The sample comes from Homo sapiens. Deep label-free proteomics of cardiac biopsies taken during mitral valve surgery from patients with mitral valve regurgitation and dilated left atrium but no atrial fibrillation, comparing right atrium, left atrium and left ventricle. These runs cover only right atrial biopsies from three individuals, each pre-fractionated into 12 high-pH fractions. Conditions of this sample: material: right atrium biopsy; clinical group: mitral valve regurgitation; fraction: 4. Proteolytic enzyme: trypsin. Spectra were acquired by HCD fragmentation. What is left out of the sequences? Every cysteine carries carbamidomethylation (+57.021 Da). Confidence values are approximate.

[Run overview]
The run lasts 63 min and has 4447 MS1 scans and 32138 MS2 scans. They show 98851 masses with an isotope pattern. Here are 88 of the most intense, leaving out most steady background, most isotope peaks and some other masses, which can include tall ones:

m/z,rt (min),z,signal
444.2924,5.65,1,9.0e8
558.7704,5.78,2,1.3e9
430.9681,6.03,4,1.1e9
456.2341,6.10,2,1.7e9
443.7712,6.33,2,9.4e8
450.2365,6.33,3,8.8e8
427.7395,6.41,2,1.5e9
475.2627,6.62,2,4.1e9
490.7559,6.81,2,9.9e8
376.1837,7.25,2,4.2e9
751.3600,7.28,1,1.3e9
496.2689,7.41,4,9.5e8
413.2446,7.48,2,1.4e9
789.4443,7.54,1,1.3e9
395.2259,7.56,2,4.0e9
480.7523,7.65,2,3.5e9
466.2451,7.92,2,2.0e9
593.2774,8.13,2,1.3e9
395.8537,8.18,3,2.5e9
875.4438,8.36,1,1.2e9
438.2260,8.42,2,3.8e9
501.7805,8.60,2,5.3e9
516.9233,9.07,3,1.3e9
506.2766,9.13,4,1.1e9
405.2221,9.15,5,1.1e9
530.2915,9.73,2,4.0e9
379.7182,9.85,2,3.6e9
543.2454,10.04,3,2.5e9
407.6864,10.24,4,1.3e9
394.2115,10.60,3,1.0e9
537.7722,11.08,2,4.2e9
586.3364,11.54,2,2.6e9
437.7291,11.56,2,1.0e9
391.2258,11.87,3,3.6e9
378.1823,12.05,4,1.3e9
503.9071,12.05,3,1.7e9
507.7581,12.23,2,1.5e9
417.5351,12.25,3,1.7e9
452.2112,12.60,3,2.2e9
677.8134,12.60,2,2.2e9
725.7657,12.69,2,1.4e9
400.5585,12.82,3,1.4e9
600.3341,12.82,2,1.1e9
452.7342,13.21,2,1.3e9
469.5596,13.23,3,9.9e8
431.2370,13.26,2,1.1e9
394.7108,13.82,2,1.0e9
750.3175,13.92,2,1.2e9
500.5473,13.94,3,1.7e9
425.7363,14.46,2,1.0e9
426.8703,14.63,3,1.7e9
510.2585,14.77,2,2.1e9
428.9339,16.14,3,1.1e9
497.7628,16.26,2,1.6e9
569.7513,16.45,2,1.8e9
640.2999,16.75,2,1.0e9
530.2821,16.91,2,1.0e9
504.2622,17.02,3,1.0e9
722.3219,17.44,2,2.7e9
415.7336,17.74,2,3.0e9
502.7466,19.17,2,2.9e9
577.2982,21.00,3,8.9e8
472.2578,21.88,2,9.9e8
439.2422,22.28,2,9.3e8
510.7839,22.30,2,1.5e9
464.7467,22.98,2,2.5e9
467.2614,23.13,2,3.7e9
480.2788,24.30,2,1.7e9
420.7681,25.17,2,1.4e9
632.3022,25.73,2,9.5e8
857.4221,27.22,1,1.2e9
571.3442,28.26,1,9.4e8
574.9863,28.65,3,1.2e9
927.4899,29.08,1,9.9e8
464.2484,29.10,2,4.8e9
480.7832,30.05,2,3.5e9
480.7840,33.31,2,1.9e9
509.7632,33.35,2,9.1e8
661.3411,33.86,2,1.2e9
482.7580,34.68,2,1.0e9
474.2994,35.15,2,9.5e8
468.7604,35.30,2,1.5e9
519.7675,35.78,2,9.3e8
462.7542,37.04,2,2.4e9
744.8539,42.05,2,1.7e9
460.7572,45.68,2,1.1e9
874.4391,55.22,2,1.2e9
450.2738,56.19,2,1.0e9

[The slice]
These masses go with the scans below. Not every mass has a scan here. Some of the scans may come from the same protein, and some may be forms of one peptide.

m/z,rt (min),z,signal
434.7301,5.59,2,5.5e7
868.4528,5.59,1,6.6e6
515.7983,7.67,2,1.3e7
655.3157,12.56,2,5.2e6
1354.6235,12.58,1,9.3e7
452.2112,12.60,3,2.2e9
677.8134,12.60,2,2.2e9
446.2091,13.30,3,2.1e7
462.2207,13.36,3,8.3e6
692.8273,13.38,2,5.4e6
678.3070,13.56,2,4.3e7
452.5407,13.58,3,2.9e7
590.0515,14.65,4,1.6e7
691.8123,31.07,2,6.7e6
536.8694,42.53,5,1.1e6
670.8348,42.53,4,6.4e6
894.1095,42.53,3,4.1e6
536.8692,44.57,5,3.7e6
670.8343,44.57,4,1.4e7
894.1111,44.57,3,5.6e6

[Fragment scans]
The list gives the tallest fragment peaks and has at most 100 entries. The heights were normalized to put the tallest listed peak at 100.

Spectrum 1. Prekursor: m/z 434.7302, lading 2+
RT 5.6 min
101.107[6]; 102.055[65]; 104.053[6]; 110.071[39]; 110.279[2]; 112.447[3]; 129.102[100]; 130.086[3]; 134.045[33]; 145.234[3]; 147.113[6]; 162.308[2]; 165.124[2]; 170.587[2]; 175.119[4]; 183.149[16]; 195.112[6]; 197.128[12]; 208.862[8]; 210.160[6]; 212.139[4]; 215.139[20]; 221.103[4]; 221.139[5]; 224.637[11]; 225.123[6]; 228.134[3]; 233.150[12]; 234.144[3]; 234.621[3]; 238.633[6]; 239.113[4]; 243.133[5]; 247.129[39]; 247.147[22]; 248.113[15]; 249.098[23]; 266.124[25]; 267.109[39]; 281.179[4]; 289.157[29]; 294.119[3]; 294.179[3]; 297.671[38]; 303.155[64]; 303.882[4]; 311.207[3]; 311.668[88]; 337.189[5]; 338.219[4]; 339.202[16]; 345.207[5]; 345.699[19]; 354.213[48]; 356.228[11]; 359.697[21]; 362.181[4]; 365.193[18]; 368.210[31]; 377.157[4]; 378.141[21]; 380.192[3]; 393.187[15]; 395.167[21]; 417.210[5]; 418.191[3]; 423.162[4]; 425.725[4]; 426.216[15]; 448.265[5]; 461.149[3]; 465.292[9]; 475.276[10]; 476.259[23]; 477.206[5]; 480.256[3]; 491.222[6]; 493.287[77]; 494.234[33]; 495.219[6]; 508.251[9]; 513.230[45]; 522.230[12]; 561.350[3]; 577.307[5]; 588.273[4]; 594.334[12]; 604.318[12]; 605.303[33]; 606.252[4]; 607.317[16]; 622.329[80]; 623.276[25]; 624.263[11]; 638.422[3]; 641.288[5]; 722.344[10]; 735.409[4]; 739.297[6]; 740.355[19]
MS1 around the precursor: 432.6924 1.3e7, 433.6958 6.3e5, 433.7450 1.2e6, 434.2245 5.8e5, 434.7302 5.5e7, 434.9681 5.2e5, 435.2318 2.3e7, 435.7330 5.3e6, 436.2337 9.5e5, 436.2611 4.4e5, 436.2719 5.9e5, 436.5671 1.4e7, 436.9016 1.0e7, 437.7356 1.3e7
Peak annotations:
- 134.045: y1
- 247.129: y2
- 513.230: y4
- 641.288: y5
- 740.355: y6
- 356.228: b3
- 493.287: b4
- 247.147: b4²⁺
- 622.329: b5
- 311.668: b5²⁺
- 735.409: b6
- 368.210: b6²⁺
- 495.219: y4-H2O
- 248.113: y4-H2O²⁺
- 623.276: y5-H2O
- 624.263: y5-NH3
- 722.344: y6-H2O
- 210.160: b2-H2O
- 338.219: b3-H2O
- 339.202: b3-NH3
- 475.276: b4-H2O
- 476.259: b4-NH3
- 238.633: b4-NH3²⁺
- 604.318: b5-H2O
- 605.303: b5-NH3
- 303.155: b5-NH3²⁺
- 359.697: b6-NH3²⁺
- 101.107: a1
- 465.292: a4
- 594.334: a5
- 425.725: prec-H2O²⁺
- 426.216: prec-NH3²⁺
- 215.139: internal EL-CO
- 225.123: internal EL-H2O
- 228.134: internal VQ
- 239.113: internal HE-CO
- 243.133: internal EL
- 249.098: internal HE-H2O
- 266.124: internal QH
- 267.109: internal HE
- 362.181: internal HEL-H2O
- 365.193: internal VQH
- 377.157: internal QHE-H2O
- 380.192: internal HEL
- 395.167: internal QHE
- 494.234: internal VQHE
- 508.251: internal QHEL
- 102.055: Imm-E
- 110.071: Imm-H
Match: KVQHELD
Probability correct: 0.99
Alternative assignments: none
Source protein: Myosin-6 (MYH6, P13533) (or a close relative)

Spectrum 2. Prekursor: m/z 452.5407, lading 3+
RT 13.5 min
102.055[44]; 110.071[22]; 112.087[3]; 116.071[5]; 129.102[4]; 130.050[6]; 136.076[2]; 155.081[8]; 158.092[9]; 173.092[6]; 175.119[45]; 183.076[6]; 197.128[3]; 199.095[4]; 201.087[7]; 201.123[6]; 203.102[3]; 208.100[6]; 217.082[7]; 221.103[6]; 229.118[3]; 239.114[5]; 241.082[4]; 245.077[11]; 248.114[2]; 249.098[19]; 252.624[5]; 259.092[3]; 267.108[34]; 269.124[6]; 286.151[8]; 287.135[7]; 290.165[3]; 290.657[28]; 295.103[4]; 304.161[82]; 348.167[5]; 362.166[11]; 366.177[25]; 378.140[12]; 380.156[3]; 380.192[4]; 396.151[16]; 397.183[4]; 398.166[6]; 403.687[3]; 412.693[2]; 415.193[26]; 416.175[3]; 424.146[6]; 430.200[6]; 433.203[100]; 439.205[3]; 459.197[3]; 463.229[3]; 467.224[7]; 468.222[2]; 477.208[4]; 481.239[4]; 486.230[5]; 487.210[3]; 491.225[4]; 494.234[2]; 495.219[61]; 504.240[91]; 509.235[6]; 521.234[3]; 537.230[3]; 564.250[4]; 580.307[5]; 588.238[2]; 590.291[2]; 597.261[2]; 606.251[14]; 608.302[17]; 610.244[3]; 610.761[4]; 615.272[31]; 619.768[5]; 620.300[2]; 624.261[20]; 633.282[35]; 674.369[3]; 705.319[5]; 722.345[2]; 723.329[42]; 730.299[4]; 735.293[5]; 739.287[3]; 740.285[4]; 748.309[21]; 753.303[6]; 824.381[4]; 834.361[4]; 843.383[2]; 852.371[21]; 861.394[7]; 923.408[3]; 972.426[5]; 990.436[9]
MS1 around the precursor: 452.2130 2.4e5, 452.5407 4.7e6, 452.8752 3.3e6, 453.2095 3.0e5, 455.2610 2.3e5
Peak annotations:
- 175.119: y1
- 304.161: y2
- 433.203: y3
- 504.240: y4
- 252.624: y4²⁺
- 633.282: y5
- 748.309: y6
- 861.394: y7
- 990.436: y8
- 564.250: y9²⁺
- 229.118: b2
- 366.177: b3
- 495.219: b4
- 248.114: b4²⁺
- 608.302: b5
- 723.329: b6
- 362.166: b6²⁺
- 852.371: b7
- 923.408: b8
- 158.092: y1-NH3
- 286.151: y2-H2O
- 287.135: y2-NH3
- 415.193: y3-H2O
- 416.175: y3-NH3
- 208.100: y3-H2O²⁺
- 486.230: y4-H2O
- 487.210: y4-NH3
- 615.272: y5-H2O
- 730.299: y6-H2O
- 843.383: y7-H2O
- 972.426: y8-H2O
- 619.768: y10-H2O²⁺
- 348.167: b3-H2O
- 477.208: b4-H2O
- 590.291: b5-H2O
- 705.319: b6-H2O
- 834.361: b7-H2O
- 201.123: a2
- 467.224: a4
- 580.307: a5
- 824.381: a7
- 173.092: internal EA-CO
- 183.076: internal EA-H2O
- 201.087: internal EA
- 217.082: internal DE-CO
- 239.114: internal Q(+0.98)H-CO
- 241.082: internal EE-H2O
- 245.077: internal DE
- 259.092: internal EE
- 267.108: internal Q(+0.98)H
- 378.140: internal Q(+0.98)HE-H2O
- 380.192: internal HEL
- 396.151: internal Q(+0.98)HE
- 509.235: internal Q(+0.98)HEL
- 102.055: Imm-E
- 110.071: Imm-H
- 112.087: Imm-R-NH3
Match: VQ(+0.98)HELDEAEER
Probability correct: 0.95
Alternative assignments: none
Source protein: Myosin-6 (MYH6, P13533) (or a close relative)

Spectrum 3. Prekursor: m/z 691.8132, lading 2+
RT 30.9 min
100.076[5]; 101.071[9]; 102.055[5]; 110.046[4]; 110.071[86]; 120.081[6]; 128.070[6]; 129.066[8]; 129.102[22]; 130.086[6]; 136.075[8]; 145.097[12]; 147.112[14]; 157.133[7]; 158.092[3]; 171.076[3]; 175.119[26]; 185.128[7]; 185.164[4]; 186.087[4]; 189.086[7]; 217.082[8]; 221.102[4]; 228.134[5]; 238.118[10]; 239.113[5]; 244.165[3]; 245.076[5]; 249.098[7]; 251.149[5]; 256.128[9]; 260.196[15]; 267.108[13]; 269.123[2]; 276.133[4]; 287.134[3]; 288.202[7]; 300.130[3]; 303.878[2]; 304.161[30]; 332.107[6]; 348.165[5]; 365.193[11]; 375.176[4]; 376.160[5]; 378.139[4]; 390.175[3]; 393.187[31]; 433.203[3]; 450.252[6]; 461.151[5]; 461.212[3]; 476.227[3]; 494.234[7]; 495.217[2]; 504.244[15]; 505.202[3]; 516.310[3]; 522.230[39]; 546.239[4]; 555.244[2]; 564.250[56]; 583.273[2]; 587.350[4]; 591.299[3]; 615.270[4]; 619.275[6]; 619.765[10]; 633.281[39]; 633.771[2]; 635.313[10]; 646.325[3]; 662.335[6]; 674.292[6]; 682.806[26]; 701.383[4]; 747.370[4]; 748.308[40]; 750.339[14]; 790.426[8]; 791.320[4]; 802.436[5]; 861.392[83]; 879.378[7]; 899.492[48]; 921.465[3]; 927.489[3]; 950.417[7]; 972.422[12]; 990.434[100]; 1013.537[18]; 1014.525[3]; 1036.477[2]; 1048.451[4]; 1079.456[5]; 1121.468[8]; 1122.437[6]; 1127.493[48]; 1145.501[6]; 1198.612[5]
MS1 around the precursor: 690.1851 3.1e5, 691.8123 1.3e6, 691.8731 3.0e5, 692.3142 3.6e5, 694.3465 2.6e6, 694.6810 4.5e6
Relative to scan 2, the neutral mass is about 27.01 Da heavier. Shared peaks include scan 2's y2, y3, y4, y5, y6, y7, y8 and y9²⁺. Shifted by that mass: that scan's b2 to 256.128, b3 to 393.187, b4 to 522.230, b5 to 635.313, b6 to 750.339.
Peak annotations:
- 175.119: y1
- 304.161: y2
- 433.203: y3
- 504.244: y4
- 633.281: y5
- 748.308: y6
- 861.392: y7
- 990.434: y8
- 1127.493: y9
- 564.250: y9²⁺
- 128.070: b1
- 256.128: b2
- 393.187: b3
- 522.230: b4
- 635.313: b5
- 750.339: b6
- 879.378: b7
- 950.417: b8
- 1079.456: b9
- 158.092: y1-NH3
- 287.134: y2-NH3
- 615.270: y5-H2O
- 972.422: y8-H2O
- 555.244: y9-H2O²⁺
- 619.275: y10-H2O²⁺
- 619.765: y10-NH3²⁺
- 238.118: b2-H2O
- 375.176: b3-H2O
- 376.160: b3-NH3
- 505.202: b4-NH3
- 100.076: a1
- 228.134: a2
- 365.193: a3
- 494.234: a4
- 682.806: prec-H2O²⁺
- 217.082: internal DE-CO
- 239.113: internal HE-CO
- 245.076: internal DE
- 249.098: internal HE-H2O
- 267.108: internal HE
- 495.217: internal HELD
- 101.071: Imm-Q
- 102.055: Imm-E
- 110.071: Imm-H
Match: (+27.99)-VQHELDEAEER
Probability correct: 0.85
Alternative assignments: something else (prob. 0.15)
Source protein: Myosin-6 (MYH6, P13533) (or a close relative)

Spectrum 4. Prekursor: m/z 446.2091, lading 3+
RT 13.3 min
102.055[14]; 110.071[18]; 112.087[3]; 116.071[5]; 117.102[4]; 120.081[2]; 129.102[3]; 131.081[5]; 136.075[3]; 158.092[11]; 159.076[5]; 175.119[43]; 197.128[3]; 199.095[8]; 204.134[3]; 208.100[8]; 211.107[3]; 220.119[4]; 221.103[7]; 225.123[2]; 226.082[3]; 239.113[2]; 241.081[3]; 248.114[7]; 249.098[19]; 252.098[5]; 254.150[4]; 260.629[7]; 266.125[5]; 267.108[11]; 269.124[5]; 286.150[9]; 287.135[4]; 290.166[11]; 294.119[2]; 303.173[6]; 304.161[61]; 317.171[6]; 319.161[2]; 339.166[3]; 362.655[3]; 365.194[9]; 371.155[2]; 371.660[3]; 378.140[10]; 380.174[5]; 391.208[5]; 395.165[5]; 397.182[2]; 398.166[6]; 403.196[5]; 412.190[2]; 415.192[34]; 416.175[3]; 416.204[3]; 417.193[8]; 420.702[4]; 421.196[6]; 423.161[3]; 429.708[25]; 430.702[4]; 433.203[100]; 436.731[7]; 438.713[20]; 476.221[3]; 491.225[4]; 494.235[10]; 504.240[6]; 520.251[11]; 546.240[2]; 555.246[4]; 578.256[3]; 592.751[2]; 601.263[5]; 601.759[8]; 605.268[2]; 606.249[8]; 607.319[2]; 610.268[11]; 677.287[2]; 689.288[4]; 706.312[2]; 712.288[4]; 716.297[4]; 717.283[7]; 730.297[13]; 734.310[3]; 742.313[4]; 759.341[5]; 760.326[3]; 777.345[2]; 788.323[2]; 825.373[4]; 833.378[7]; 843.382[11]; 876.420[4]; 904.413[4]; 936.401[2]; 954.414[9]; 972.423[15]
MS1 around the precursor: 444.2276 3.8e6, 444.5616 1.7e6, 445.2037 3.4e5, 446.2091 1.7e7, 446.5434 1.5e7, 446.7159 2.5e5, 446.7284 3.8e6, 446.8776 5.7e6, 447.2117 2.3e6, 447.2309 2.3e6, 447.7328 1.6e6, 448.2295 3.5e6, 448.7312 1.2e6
Relative to scan 2, the neutral mass is about 18.99 Da lighter. Recurring here: scan 2's y1, y2, y3 and y4. Shifted by that mass: that scan's b7 to 833.378, b8 to 904.413.
Peak annotations:
- 175.119: y1
- 304.161: y2
- 433.203: y3
- 504.240: y4
- 730.297: y6
- 843.382: y7
- 972.423: y8
- 555.246: y9²⁺
- 365.194: b3
- 494.235: b4
- 607.319: b5
- 833.378: b7
- 417.193: b7²⁺
- 904.413: b8
- 158.092: y1-NH3
- 286.150: y2-H2O
- 287.135: y2-NH3
- 415.192: y3-H2O
- 416.175: y3-NH3
- 208.100: y3-H2O²⁺
- 712.288: y6-H2O
- 825.373: y7-H2O
- 954.414: y8-H2O
- 546.240: y9-H2O²⁺
- 610.268: y10-H2O²⁺
- 211.107: b2-NH3
- 476.221: b4-H2O
- 876.420: a8
- 239.113: internal HE-CO
- 249.098: internal HE-H2O
- 266.125: internal QH
- 267.108: internal HE
- 395.165: internal QHE
- 102.055: Imm-E
- 110.071: Imm-H
- 112.087: Imm-R-NH3
Match: VQHELD(-18.01)EAEER
Probability correct: 0.75
Alternative assignments: VQHELDE(-18.01)AEER (prob. 0.10)
Source protein: Myosin-6 (MYH6, P13533) (or a close relative)

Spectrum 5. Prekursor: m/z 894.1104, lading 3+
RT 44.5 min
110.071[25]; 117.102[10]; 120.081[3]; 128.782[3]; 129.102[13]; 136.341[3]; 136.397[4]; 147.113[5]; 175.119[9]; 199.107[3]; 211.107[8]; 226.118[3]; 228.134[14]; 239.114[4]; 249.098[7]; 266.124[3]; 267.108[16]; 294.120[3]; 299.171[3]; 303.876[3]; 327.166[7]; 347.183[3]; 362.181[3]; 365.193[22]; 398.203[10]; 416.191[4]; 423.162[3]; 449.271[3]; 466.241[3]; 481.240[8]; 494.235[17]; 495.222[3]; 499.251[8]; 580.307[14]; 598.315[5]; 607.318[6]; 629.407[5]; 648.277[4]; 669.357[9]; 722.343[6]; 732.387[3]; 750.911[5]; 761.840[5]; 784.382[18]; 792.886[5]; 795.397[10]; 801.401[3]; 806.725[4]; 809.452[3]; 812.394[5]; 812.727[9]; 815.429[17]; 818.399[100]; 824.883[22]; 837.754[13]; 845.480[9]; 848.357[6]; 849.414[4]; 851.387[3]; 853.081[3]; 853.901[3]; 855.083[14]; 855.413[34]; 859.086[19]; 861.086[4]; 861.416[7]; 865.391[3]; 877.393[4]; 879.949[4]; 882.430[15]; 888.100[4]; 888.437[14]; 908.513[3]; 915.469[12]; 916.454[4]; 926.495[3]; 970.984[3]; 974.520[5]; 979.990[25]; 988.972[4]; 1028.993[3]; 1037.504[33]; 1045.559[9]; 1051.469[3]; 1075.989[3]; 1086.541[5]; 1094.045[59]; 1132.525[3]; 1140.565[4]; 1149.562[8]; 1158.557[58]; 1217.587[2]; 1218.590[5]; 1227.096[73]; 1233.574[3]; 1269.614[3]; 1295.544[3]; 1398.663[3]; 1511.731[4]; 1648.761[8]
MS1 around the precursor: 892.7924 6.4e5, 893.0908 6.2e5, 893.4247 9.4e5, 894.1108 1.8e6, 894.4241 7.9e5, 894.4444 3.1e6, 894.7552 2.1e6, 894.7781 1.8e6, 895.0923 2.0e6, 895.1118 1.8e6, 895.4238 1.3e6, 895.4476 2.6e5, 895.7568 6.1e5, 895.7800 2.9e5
Peak annotations:
- 175.119: y1
- 629.407: y5
- 845.480: y7
- 974.520: y8
- 1045.559: y9
- 750.911: y13²⁺
- 815.429: y14²⁺
- 879.949: y15²⁺
- 915.469: y16²⁺
- 979.990: y17²⁺
- 1037.504: y18²⁺
- 1094.045: y19²⁺
- 1158.557: y20²⁺
- 1227.096: y21²⁺
- 818.399: y21³⁺
- 861.086: y22³⁺
- 228.134: b2
- 365.193: b3
- 494.235: b4
- 607.318: b5
- 722.343: b6
- 851.387: b7
- 1051.469: b9
- 761.840: b13²⁺
- 853.901: b15²⁺
- 1075.989: b19²⁺
- 970.984: y17-H2O²⁺
- 1028.993: y18-NH3²⁺
- 1149.562: y20-H2O²⁺
- 1218.590: y21-NH3²⁺
- 211.107: b2-NH3
- 347.183: b3-H2O
- 466.241: a4
- 888.100: prec-H2O³⁺
- 888.437: prec-NH3³⁺
- 239.114: internal HE-CO
- 249.098: internal HE-H2O
- 266.124: internal QH
- 267.108: internal HE
- 495.222: internal HELD
- 110.071: Imm-H
- 861.416: y22³⁺ iso1
Match: VQHELDEAEERADIAESQ(+0.98)VNKLR
Probability correct: 0.95
Alternative assignments: none
Source protein: Myosin-6 (MYH6, P13533) (or a close relative)

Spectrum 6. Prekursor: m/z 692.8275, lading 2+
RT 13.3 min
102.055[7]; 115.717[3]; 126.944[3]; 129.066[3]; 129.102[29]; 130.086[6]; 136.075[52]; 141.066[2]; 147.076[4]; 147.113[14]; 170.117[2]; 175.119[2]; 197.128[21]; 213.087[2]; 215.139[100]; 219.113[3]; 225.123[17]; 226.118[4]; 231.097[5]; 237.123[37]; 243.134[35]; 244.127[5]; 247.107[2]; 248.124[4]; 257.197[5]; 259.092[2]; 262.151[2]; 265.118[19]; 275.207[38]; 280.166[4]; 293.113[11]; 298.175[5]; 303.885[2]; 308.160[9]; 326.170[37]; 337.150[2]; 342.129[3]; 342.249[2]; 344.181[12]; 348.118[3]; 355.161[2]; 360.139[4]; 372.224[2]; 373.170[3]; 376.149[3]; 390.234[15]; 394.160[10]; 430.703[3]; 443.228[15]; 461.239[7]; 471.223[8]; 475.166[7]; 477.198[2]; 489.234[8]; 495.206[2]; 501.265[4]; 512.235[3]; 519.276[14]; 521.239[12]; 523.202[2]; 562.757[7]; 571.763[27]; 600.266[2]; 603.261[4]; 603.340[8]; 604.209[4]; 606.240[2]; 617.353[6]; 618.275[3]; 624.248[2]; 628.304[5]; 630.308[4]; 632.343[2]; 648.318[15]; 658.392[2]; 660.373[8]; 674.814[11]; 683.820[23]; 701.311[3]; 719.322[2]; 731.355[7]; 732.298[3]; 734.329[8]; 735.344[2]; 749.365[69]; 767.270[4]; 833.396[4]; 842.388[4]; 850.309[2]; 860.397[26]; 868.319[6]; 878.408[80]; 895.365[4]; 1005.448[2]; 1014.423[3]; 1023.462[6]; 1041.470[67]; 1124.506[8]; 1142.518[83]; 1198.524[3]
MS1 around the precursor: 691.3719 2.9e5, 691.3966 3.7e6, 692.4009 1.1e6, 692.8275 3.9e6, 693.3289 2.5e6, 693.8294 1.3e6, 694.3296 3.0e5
Peak annotations:
- 147.113: y1
- 275.207: y2
- 390.234: y3
- 519.276: y4
- 648.318: y5
- 749.365: y6
- 878.408: y7
- 1041.470: y8
- 521.239: y8²⁺
- 1142.518: y9
- 571.763: y9²⁺
- 628.304: y10²⁺
- 243.134: b2
- 344.181: b3
- 129.102: y1-H2O
- 130.086: y1-NH3
- 257.197: y2-H2O
- 372.224: y3-H2O
- 501.265: y4-H2O
- 630.308: y5-H2O
- 731.355: y6-H2O
- 860.397: y7-H2O
- 430.703: y7-H2O²⁺
- 1023.462: y8-H2O
- 512.235: y8-H2O²⁺
- 1124.506: y9-H2O
- 562.757: y9-H2O²⁺
- 225.123: b2-H2O
- 326.170: b3-H2O
- 489.234: b4-H2O
- 618.275: b5-H2O
- 719.322: b6-H2O
- 102.055: a1
- 215.139: a2
- 683.820: prec-H2O²⁺
- 213.087: internal Q(+0.98)T-H2O
- 231.097: internal Q(+0.98)T
- 237.123: internal TY-CO
- 244.127: internal DK
- 247.107: internal TY-H2O
- 259.092: internal EE
- 265.118: internal TY
- 293.113: internal YQ(+0.98)
- 342.129: internal Q(+0.98)TE-H2O
- 355.161: internal EDK-H2O
- 360.139: internal Q(+0.98)TE
- 373.170: internal EDK
- 376.149: internal TYQ(+0.98)-H2O
- 394.160: internal TYQ(+0.98)
- 475.166: internal TEED
- 495.206: internal TYQ(+0.98)T
- 523.202: internal YQ(+0.98)TE
- 136.075: Imm-Y
Match: ELTYQ(+0.98)TEEDKK
Probability correct: 0.99
Alternative assignments: none
Source protein: Myosin-6 (MYH6, P13533)

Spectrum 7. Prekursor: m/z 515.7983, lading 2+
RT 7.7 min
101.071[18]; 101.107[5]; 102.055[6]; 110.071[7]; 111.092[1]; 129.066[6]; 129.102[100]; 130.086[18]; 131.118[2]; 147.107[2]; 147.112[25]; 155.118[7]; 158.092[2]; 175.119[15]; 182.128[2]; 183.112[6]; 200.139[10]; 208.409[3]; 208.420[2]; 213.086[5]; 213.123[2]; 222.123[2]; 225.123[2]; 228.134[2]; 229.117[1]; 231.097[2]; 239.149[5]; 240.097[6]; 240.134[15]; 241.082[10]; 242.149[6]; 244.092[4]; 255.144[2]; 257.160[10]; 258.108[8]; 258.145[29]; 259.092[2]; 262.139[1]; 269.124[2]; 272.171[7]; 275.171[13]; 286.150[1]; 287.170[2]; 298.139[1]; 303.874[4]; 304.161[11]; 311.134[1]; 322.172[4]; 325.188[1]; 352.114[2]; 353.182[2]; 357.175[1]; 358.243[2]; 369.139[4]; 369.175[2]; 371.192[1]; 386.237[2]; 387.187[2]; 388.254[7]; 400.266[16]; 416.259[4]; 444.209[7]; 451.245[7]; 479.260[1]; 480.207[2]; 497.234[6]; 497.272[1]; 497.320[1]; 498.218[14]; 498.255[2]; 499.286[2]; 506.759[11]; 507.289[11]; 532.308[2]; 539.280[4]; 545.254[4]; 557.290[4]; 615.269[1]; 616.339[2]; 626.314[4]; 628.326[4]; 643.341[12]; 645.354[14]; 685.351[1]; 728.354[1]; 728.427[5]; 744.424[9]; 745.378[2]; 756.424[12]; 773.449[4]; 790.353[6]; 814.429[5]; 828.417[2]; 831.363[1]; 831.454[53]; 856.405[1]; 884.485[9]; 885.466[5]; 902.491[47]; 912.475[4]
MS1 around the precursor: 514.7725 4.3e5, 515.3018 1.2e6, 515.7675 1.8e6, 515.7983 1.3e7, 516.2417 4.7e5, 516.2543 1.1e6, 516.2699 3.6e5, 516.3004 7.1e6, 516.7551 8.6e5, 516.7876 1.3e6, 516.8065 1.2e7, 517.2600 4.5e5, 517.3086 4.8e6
Peak annotations:
- 147.112: y1
- 275.171: y2
- 388.254: y3
- 645.354: y5
- 744.424: y6
- 831.454: y7
- 902.491: y8
- 200.139: b2
- 287.170: b3
- 386.237: b4
- 258.145: b5²⁺
- 643.341: b6
- 322.172: b6²⁺
- 756.424: b7
- 884.485: b8
- 129.102: y1-H2O
- 130.086: y1-NH3
- 257.160: y2-H2O
- 499.286: y4-NH3
- 628.326: y5-NH3
- 814.429: y7-NH3
- 885.466: y8-NH3
- 182.128: b2-H2O
- 183.112: b2-NH3
- 497.272: b5-H2O
- 498.255: b5-NH3
- 626.314: b6-NH3
- 101.107: a1
- 358.243: a4
- 728.427: a7
- 507.289: prec-NH3²⁺
- 229.117: internal VE
- 240.097: internal EQ-H2O
- 242.149: internal QL
- 258.108: internal EQ
- 353.182: internal EQL-H2O
- 357.175: internal VEQ
- 371.192: internal EQL
- 387.187: internal ASVE
- 444.209: internal SVEQ
- 101.071: Imm-Q
- 102.055: Imm-E
Match: KASVEQLQK
Probability correct: 0.99
Alternative assignments: none
Source protein: Peptide-N(4)-(N-acetyl-beta-glucosaminyl)asparagine amidase (NGLY1, Q96IV0)

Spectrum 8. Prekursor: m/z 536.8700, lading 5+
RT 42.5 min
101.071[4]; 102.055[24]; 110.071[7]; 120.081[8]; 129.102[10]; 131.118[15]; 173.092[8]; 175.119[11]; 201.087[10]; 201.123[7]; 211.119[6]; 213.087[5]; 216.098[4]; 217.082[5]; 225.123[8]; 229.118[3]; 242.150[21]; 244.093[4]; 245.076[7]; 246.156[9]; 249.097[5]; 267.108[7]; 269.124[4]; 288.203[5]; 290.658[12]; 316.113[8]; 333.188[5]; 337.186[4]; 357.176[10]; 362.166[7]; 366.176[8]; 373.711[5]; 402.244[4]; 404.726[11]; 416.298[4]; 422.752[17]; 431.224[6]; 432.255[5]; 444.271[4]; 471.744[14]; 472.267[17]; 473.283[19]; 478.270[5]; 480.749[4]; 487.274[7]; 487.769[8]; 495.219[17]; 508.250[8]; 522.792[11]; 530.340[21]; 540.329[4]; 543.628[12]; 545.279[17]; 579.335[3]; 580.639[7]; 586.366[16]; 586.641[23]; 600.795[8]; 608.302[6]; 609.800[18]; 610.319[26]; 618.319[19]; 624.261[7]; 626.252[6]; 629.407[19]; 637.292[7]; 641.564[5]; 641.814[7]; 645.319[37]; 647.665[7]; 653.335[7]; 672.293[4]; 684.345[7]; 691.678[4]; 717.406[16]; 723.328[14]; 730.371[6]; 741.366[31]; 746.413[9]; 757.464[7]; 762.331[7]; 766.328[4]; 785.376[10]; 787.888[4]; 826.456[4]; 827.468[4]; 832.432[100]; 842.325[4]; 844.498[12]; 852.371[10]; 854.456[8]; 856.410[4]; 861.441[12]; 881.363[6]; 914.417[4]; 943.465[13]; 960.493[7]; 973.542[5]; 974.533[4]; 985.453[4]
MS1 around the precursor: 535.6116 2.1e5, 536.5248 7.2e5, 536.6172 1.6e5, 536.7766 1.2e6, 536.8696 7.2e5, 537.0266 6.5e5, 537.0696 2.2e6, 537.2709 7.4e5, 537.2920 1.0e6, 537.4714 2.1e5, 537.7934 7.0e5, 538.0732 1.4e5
Against scan 2, this peptide measures about 1324.71 Da heavier. The peaks in common include scan 2's b2, b3, b4, b5, b6, b6²⁺, b7 and y1.
Peak annotations:
- 175.119: y1
- 288.203: y2
- 416.298: y3
- 530.340: y4
- 629.407: y5
- 757.464: y6
- 844.498: y7
- 422.752: y7²⁺
- 973.542: y8
- 487.274: y8²⁺
- 522.792: y9²⁺
- 579.335: y10²⁺
- 543.628: y14³⁺
- 586.641: y15³⁺
- 610.319: y16³⁺
- 653.335: y17³⁺
- 691.678: y18³⁺
- 229.118: b2
- 366.176: b3
- 495.219: b4
- 608.302: b5
- 723.328: b6
- 362.166: b6²⁺
- 852.371: b7
- 762.331: b13²⁺
- 827.468: y7-NH3
- 478.270: y8-H2O²⁺
- 201.123: a2
- 316.113: internal DEA
- 101.071: Imm-Q
- 102.055: Imm-E
- 110.071: Imm-H
Match: VQ(+0.98)HELDEAEERADIAESQVNKLR
Probability correct: 0.95
Alternative assignments: none
Source protein: Myosin-6 (MYH6, P13533) (or a close relative)

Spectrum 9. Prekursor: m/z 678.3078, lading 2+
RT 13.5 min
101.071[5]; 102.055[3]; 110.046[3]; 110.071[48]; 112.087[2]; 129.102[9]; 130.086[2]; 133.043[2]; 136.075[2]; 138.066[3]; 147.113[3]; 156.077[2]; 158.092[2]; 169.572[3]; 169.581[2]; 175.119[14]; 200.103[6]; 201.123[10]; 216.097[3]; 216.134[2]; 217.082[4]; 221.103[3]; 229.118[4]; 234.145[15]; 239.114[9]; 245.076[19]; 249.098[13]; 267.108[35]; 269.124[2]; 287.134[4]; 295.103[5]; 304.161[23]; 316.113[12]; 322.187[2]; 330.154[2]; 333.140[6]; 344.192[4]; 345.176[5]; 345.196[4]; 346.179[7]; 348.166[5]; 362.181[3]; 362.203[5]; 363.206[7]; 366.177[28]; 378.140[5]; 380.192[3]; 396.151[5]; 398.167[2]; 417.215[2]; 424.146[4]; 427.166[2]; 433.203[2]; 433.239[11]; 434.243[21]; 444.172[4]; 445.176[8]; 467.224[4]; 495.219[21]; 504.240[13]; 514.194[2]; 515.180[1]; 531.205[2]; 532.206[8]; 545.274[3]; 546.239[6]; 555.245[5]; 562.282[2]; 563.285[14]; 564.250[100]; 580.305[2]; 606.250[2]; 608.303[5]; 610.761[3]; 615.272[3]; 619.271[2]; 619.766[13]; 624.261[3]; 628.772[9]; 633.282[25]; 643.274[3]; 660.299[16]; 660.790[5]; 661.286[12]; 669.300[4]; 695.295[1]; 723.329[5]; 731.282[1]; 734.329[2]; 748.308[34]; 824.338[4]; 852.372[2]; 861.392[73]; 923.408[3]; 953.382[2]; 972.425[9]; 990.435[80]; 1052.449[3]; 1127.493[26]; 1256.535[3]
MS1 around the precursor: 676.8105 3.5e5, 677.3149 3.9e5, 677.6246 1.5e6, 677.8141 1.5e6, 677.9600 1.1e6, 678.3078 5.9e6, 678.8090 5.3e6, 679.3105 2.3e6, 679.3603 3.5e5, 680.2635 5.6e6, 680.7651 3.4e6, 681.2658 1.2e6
Same neutral mass as scan 2, in a different charge state and at about the same time. Recurring here: that scan's y2, y3, y4, y5, y6, y7, y8 and y9²⁺.
Peak annotations:
- 175.119: y1
- 304.161: y2
- 433.203: y3
- 504.240: y4
- 633.282: y5
- 748.308: y6
- 861.392: y7
- 990.435: y8
- 1127.493: y9
- 564.250: y9²⁺
- 1256.535: y10
- 628.772: y10²⁺
- 229.118: b2
- 366.177: b3
- 495.219: b4
- 608.303: b5
- 723.329: b6
- 852.372: b7
- 923.408: b8
- 1052.449: b9
- 158.092: y1-NH3
- 287.134: y2-NH3
- 615.272: y5-H2O
- 731.282: y6-NH3
- 972.425: y8-H2O
- 555.245: y9-H2O²⁺
- 619.766: y10-H2O²⁺
- 348.166: b3-H2O
- 201.123: a2
- 467.224: a4
- 580.305: a5
- 669.300: prec-H2O²⁺
- 217.082: internal DE-CO
- 239.114: internal Q(+0.98)H-CO
- 245.076: internal DE
- 267.108: internal Q(+0.98)H
- 316.113: internal DEA
- 362.181: internal HEL-H2O
- 378.140: internal Q(+0.98)HE-H2O
- 380.192: internal HEL
- 396.151: internal Q(+0.98)HE
- 102.055: Imm-E
- 110.071: Imm-H
- 112.087: Imm-R-NH3
Match: VQ(+0.98)HELDEAEER
Probability correct: 0.99
Alternative assignments: none
Source protein: Myosin-6 (MYH6, P13533) (or a close relative)

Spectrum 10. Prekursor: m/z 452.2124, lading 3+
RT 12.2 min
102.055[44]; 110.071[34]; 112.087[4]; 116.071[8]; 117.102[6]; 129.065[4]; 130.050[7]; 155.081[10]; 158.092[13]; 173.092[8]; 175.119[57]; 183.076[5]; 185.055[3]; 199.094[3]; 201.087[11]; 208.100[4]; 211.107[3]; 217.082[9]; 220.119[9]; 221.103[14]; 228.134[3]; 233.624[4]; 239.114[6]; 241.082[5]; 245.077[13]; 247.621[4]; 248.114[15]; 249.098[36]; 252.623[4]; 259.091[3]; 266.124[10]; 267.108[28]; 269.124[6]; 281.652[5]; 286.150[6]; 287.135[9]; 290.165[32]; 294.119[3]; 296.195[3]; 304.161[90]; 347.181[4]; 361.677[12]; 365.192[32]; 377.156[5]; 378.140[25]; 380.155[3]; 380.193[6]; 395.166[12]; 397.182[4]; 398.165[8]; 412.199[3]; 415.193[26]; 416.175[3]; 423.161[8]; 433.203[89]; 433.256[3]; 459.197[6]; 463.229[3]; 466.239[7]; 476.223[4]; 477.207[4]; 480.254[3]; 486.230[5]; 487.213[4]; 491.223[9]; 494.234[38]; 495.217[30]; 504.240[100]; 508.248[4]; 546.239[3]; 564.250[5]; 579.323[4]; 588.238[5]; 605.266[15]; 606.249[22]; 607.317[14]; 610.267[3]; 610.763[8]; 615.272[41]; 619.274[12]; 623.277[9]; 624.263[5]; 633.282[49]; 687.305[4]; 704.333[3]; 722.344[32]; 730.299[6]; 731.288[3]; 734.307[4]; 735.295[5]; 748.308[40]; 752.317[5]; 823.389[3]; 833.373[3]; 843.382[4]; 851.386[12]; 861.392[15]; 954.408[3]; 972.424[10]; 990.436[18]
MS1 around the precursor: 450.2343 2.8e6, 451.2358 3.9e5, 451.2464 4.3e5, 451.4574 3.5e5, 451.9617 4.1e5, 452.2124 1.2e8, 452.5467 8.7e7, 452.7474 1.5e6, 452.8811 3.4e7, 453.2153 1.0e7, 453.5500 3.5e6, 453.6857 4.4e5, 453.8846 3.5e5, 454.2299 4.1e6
Compared with scan 2, this peptide measures about 0.98 Da lighter. Recurring here: that scan's y3, y4, y4²⁺, y5, y6, y7, y8 and y9²⁺. Moved by the same mass, divided by the ion's charge: that scan's b2 to 228.134, b3 to 365.192, b4 to 494.234, b4²⁺ to 247.621, b5 to 607.317.
Peak annotations:
- 175.119: y1
- 304.161: y2
- 433.203: y3
- 504.240: y4
- 252.623: y4²⁺
- 633.282: y5
- 748.308: y6
- 861.392: y7
- 990.436: y8
- 564.250: y9²⁺
- 228.134: b2
- 365.192: b3
- 494.234: b4
- 247.621: b4²⁺
- 607.317: b5
- 722.344: b6
- 361.677: b6²⁺
- 851.386: b7
- 158.092: y1-NH3
- 286.150: y2-H2O
- 287.135: y2-NH3
- 415.193: y3-H2O
- 416.175: y3-NH3
- 208.100: y3-H2O²⁺
- 486.230: y4-H2O
- 487.213: y4-NH3
- 615.272: y5-H2O
- 730.299: y6-H2O
- 731.288: y6-NH3
- 843.382: y7-H2O
- 972.424: y8-H2O
- 619.274: y10-H2O²⁺
- 211.107: b2-NH3
- 347.181: b3-H2O
- 476.223: b4-H2O
- 477.207: b4-NH3
- 704.333: b6-H2O
- 833.373: b7-H2O
- 466.239: a4
- 579.323: a5
- 823.389: a7
- 173.092: internal EA-CO
- 183.076: internal EA-H2O
- 201.087: internal EA
- 217.082: internal DE-CO
- 239.114: internal HE-CO
- 241.082: internal EE-H2O
- 245.077: internal DE
- 249.098: internal HE-H2O
- 259.091: internal EE
- 266.124: internal QH
- 267.108: internal HE
- 377.156: internal QHE-H2O
- 380.193: internal HEL
- 395.166: internal QHE
- 495.217: internal HELD
- 508.248: internal QHEL
- 102.055: Imm-E
- 110.071: Imm-H
- 112.087: Imm-R-NH3
Match: VQHELDEAEER
Probability correct: 0.98
Alternative assignments: none
Source protein: Myosin-6 (MYH6, P13533) (or a close relative)

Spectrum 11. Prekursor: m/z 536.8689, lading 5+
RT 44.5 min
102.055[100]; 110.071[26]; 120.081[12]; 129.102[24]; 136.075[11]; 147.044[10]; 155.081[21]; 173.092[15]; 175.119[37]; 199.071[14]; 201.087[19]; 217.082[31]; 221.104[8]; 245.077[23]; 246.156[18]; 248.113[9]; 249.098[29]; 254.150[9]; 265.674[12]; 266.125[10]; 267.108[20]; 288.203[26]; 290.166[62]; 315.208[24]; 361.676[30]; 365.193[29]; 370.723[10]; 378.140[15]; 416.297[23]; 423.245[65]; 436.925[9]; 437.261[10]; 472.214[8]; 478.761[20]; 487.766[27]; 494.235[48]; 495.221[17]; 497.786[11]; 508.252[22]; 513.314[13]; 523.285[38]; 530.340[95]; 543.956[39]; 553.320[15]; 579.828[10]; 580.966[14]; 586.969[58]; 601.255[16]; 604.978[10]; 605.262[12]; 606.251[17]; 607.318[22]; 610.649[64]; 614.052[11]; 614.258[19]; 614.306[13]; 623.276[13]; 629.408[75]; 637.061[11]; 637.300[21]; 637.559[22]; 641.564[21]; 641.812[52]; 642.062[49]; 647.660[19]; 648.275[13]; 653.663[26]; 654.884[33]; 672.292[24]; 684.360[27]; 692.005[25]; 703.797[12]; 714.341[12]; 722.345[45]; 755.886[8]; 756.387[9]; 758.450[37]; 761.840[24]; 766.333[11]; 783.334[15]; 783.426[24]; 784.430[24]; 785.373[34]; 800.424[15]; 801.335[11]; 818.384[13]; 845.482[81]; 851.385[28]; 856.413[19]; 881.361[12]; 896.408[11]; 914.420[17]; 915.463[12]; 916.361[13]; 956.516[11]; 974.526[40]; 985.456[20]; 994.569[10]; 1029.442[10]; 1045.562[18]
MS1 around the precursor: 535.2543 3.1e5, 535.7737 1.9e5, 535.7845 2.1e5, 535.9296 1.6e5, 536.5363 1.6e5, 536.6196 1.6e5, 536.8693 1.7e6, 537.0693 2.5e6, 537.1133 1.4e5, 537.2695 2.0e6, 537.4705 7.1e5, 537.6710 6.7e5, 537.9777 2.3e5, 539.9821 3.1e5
Same neutral mass as scan 5, at another charge and at about the same time. Recurring here: that scan's b7, b13²⁺, y1, y5, y7, y8, y9 and y16²⁺.
Peak annotations:
- 175.119: y1
- 288.203: y2
- 416.297: y3
- 530.340: y4
- 265.674: y4²⁺
- 629.408: y5
- 315.208: y5²⁺
- 758.450: y6
- 845.482: y7
- 423.245: y7²⁺
- 974.526: y8
- 487.766: y8²⁺
- 1045.562: y9
- 523.285: y9²⁺
- 579.828: y10²⁺
- 543.956: y14³⁺
- 586.969: y15³⁺
- 915.463: y16²⁺
- 610.649: y16³⁺
- 653.663: y17³⁺
- 692.005: y18³⁺
- 365.193: b3
- 494.235: b4
- 607.318: b5
- 722.345: b6
- 361.676: b6²⁺
- 851.385: b7
- 761.840: b13²⁺
- 818.384: b14²⁺
- 513.314: y4-NH3
- 956.516: y8-H2O
- 478.761: y8-H2O²⁺
- 173.092: internal EA-CO
- 199.071: internal ES-H2O
- 201.087: internal EA
- 217.082: internal ES
- 245.077: internal DE
- 249.098: internal HE-H2O
- 266.125: internal QH
- 267.108: internal HE
- 472.214: internal ERAD
- 495.221: internal HELD
- 508.252: internal QHEL
- 102.055: Imm-E
- 110.071: Imm-H
Match: VQHELDEAEERADIAESQ(+0.98)VNKLR
Probability correct: 0.99
Alternative assignments: none
Source protein: Myosin-6 (MYH6, P13533) (or a close relative)

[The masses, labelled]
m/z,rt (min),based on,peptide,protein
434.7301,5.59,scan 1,KVQHELD,MYH6 (or a close relative)
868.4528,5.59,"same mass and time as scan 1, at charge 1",KVQHELD,MYH6 (or a close relative)
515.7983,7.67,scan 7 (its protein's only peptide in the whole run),KASVEQLQK,NGLY1 (rests on one peptide)
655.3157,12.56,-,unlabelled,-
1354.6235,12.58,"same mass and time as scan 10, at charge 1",VQHELDEAEER,MYH6 (or a close relative)
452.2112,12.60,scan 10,VQHELDEAEER,MYH6 (or a close relative)
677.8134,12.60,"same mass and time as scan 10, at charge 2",VQHELDEAEER,MYH6 (or a close relative)
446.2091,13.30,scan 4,VQHELD(-18.01)EAEER (site uncertain),MYH6 (or a close relative)
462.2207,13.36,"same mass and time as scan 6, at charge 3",ELTYQ(+0.98)TEEDKK,MYH6
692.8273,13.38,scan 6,ELTYQ(+0.98)TEEDKK,MYH6
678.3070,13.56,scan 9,VQ(+0.98)HELDEAEER,MYH6 (or a close relative)
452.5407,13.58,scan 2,VQ(+0.98)HELDEAEER,MYH6 (or a close relative)
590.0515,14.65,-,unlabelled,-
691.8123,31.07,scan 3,(+27.99)-VQHELDEAEER,MYH6 (or a close relative)
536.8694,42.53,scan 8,VQ(+0.98)HELDEAEERADIAESQVNKLR,MYH6 (or a close relative)
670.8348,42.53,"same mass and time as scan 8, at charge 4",VQ(+0.98)HELDEAEERADIAESQVNKLR,MYH6 (or a close relative)
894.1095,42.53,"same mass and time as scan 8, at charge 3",VQ(+0.98)HELDEAEERADIAESQVNKLR,MYH6 (or a close relative)
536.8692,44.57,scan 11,VQHELDEAEERADIAESQ(+0.98)VNKLR,MYH6 (or a close relative)
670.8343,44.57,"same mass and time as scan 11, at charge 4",VQHELDEAEERADIAESQ(+0.98)VNKLR,MYH6 (or a close relative)
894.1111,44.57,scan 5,VQHELDEAEERADIAESQ(+0.98)VNKLR,MYH6 (or a close relative)

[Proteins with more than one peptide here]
- Scans 1, 2, 3, 4, 5, 6, 8, 9, 10 and 11: 4 peptides of Myosin-6 (MYH6, P13533). These scans cover residues 1851-1861 and 1900-1923 of its 1939 residues. 3 of the peptides could also come from a close relative.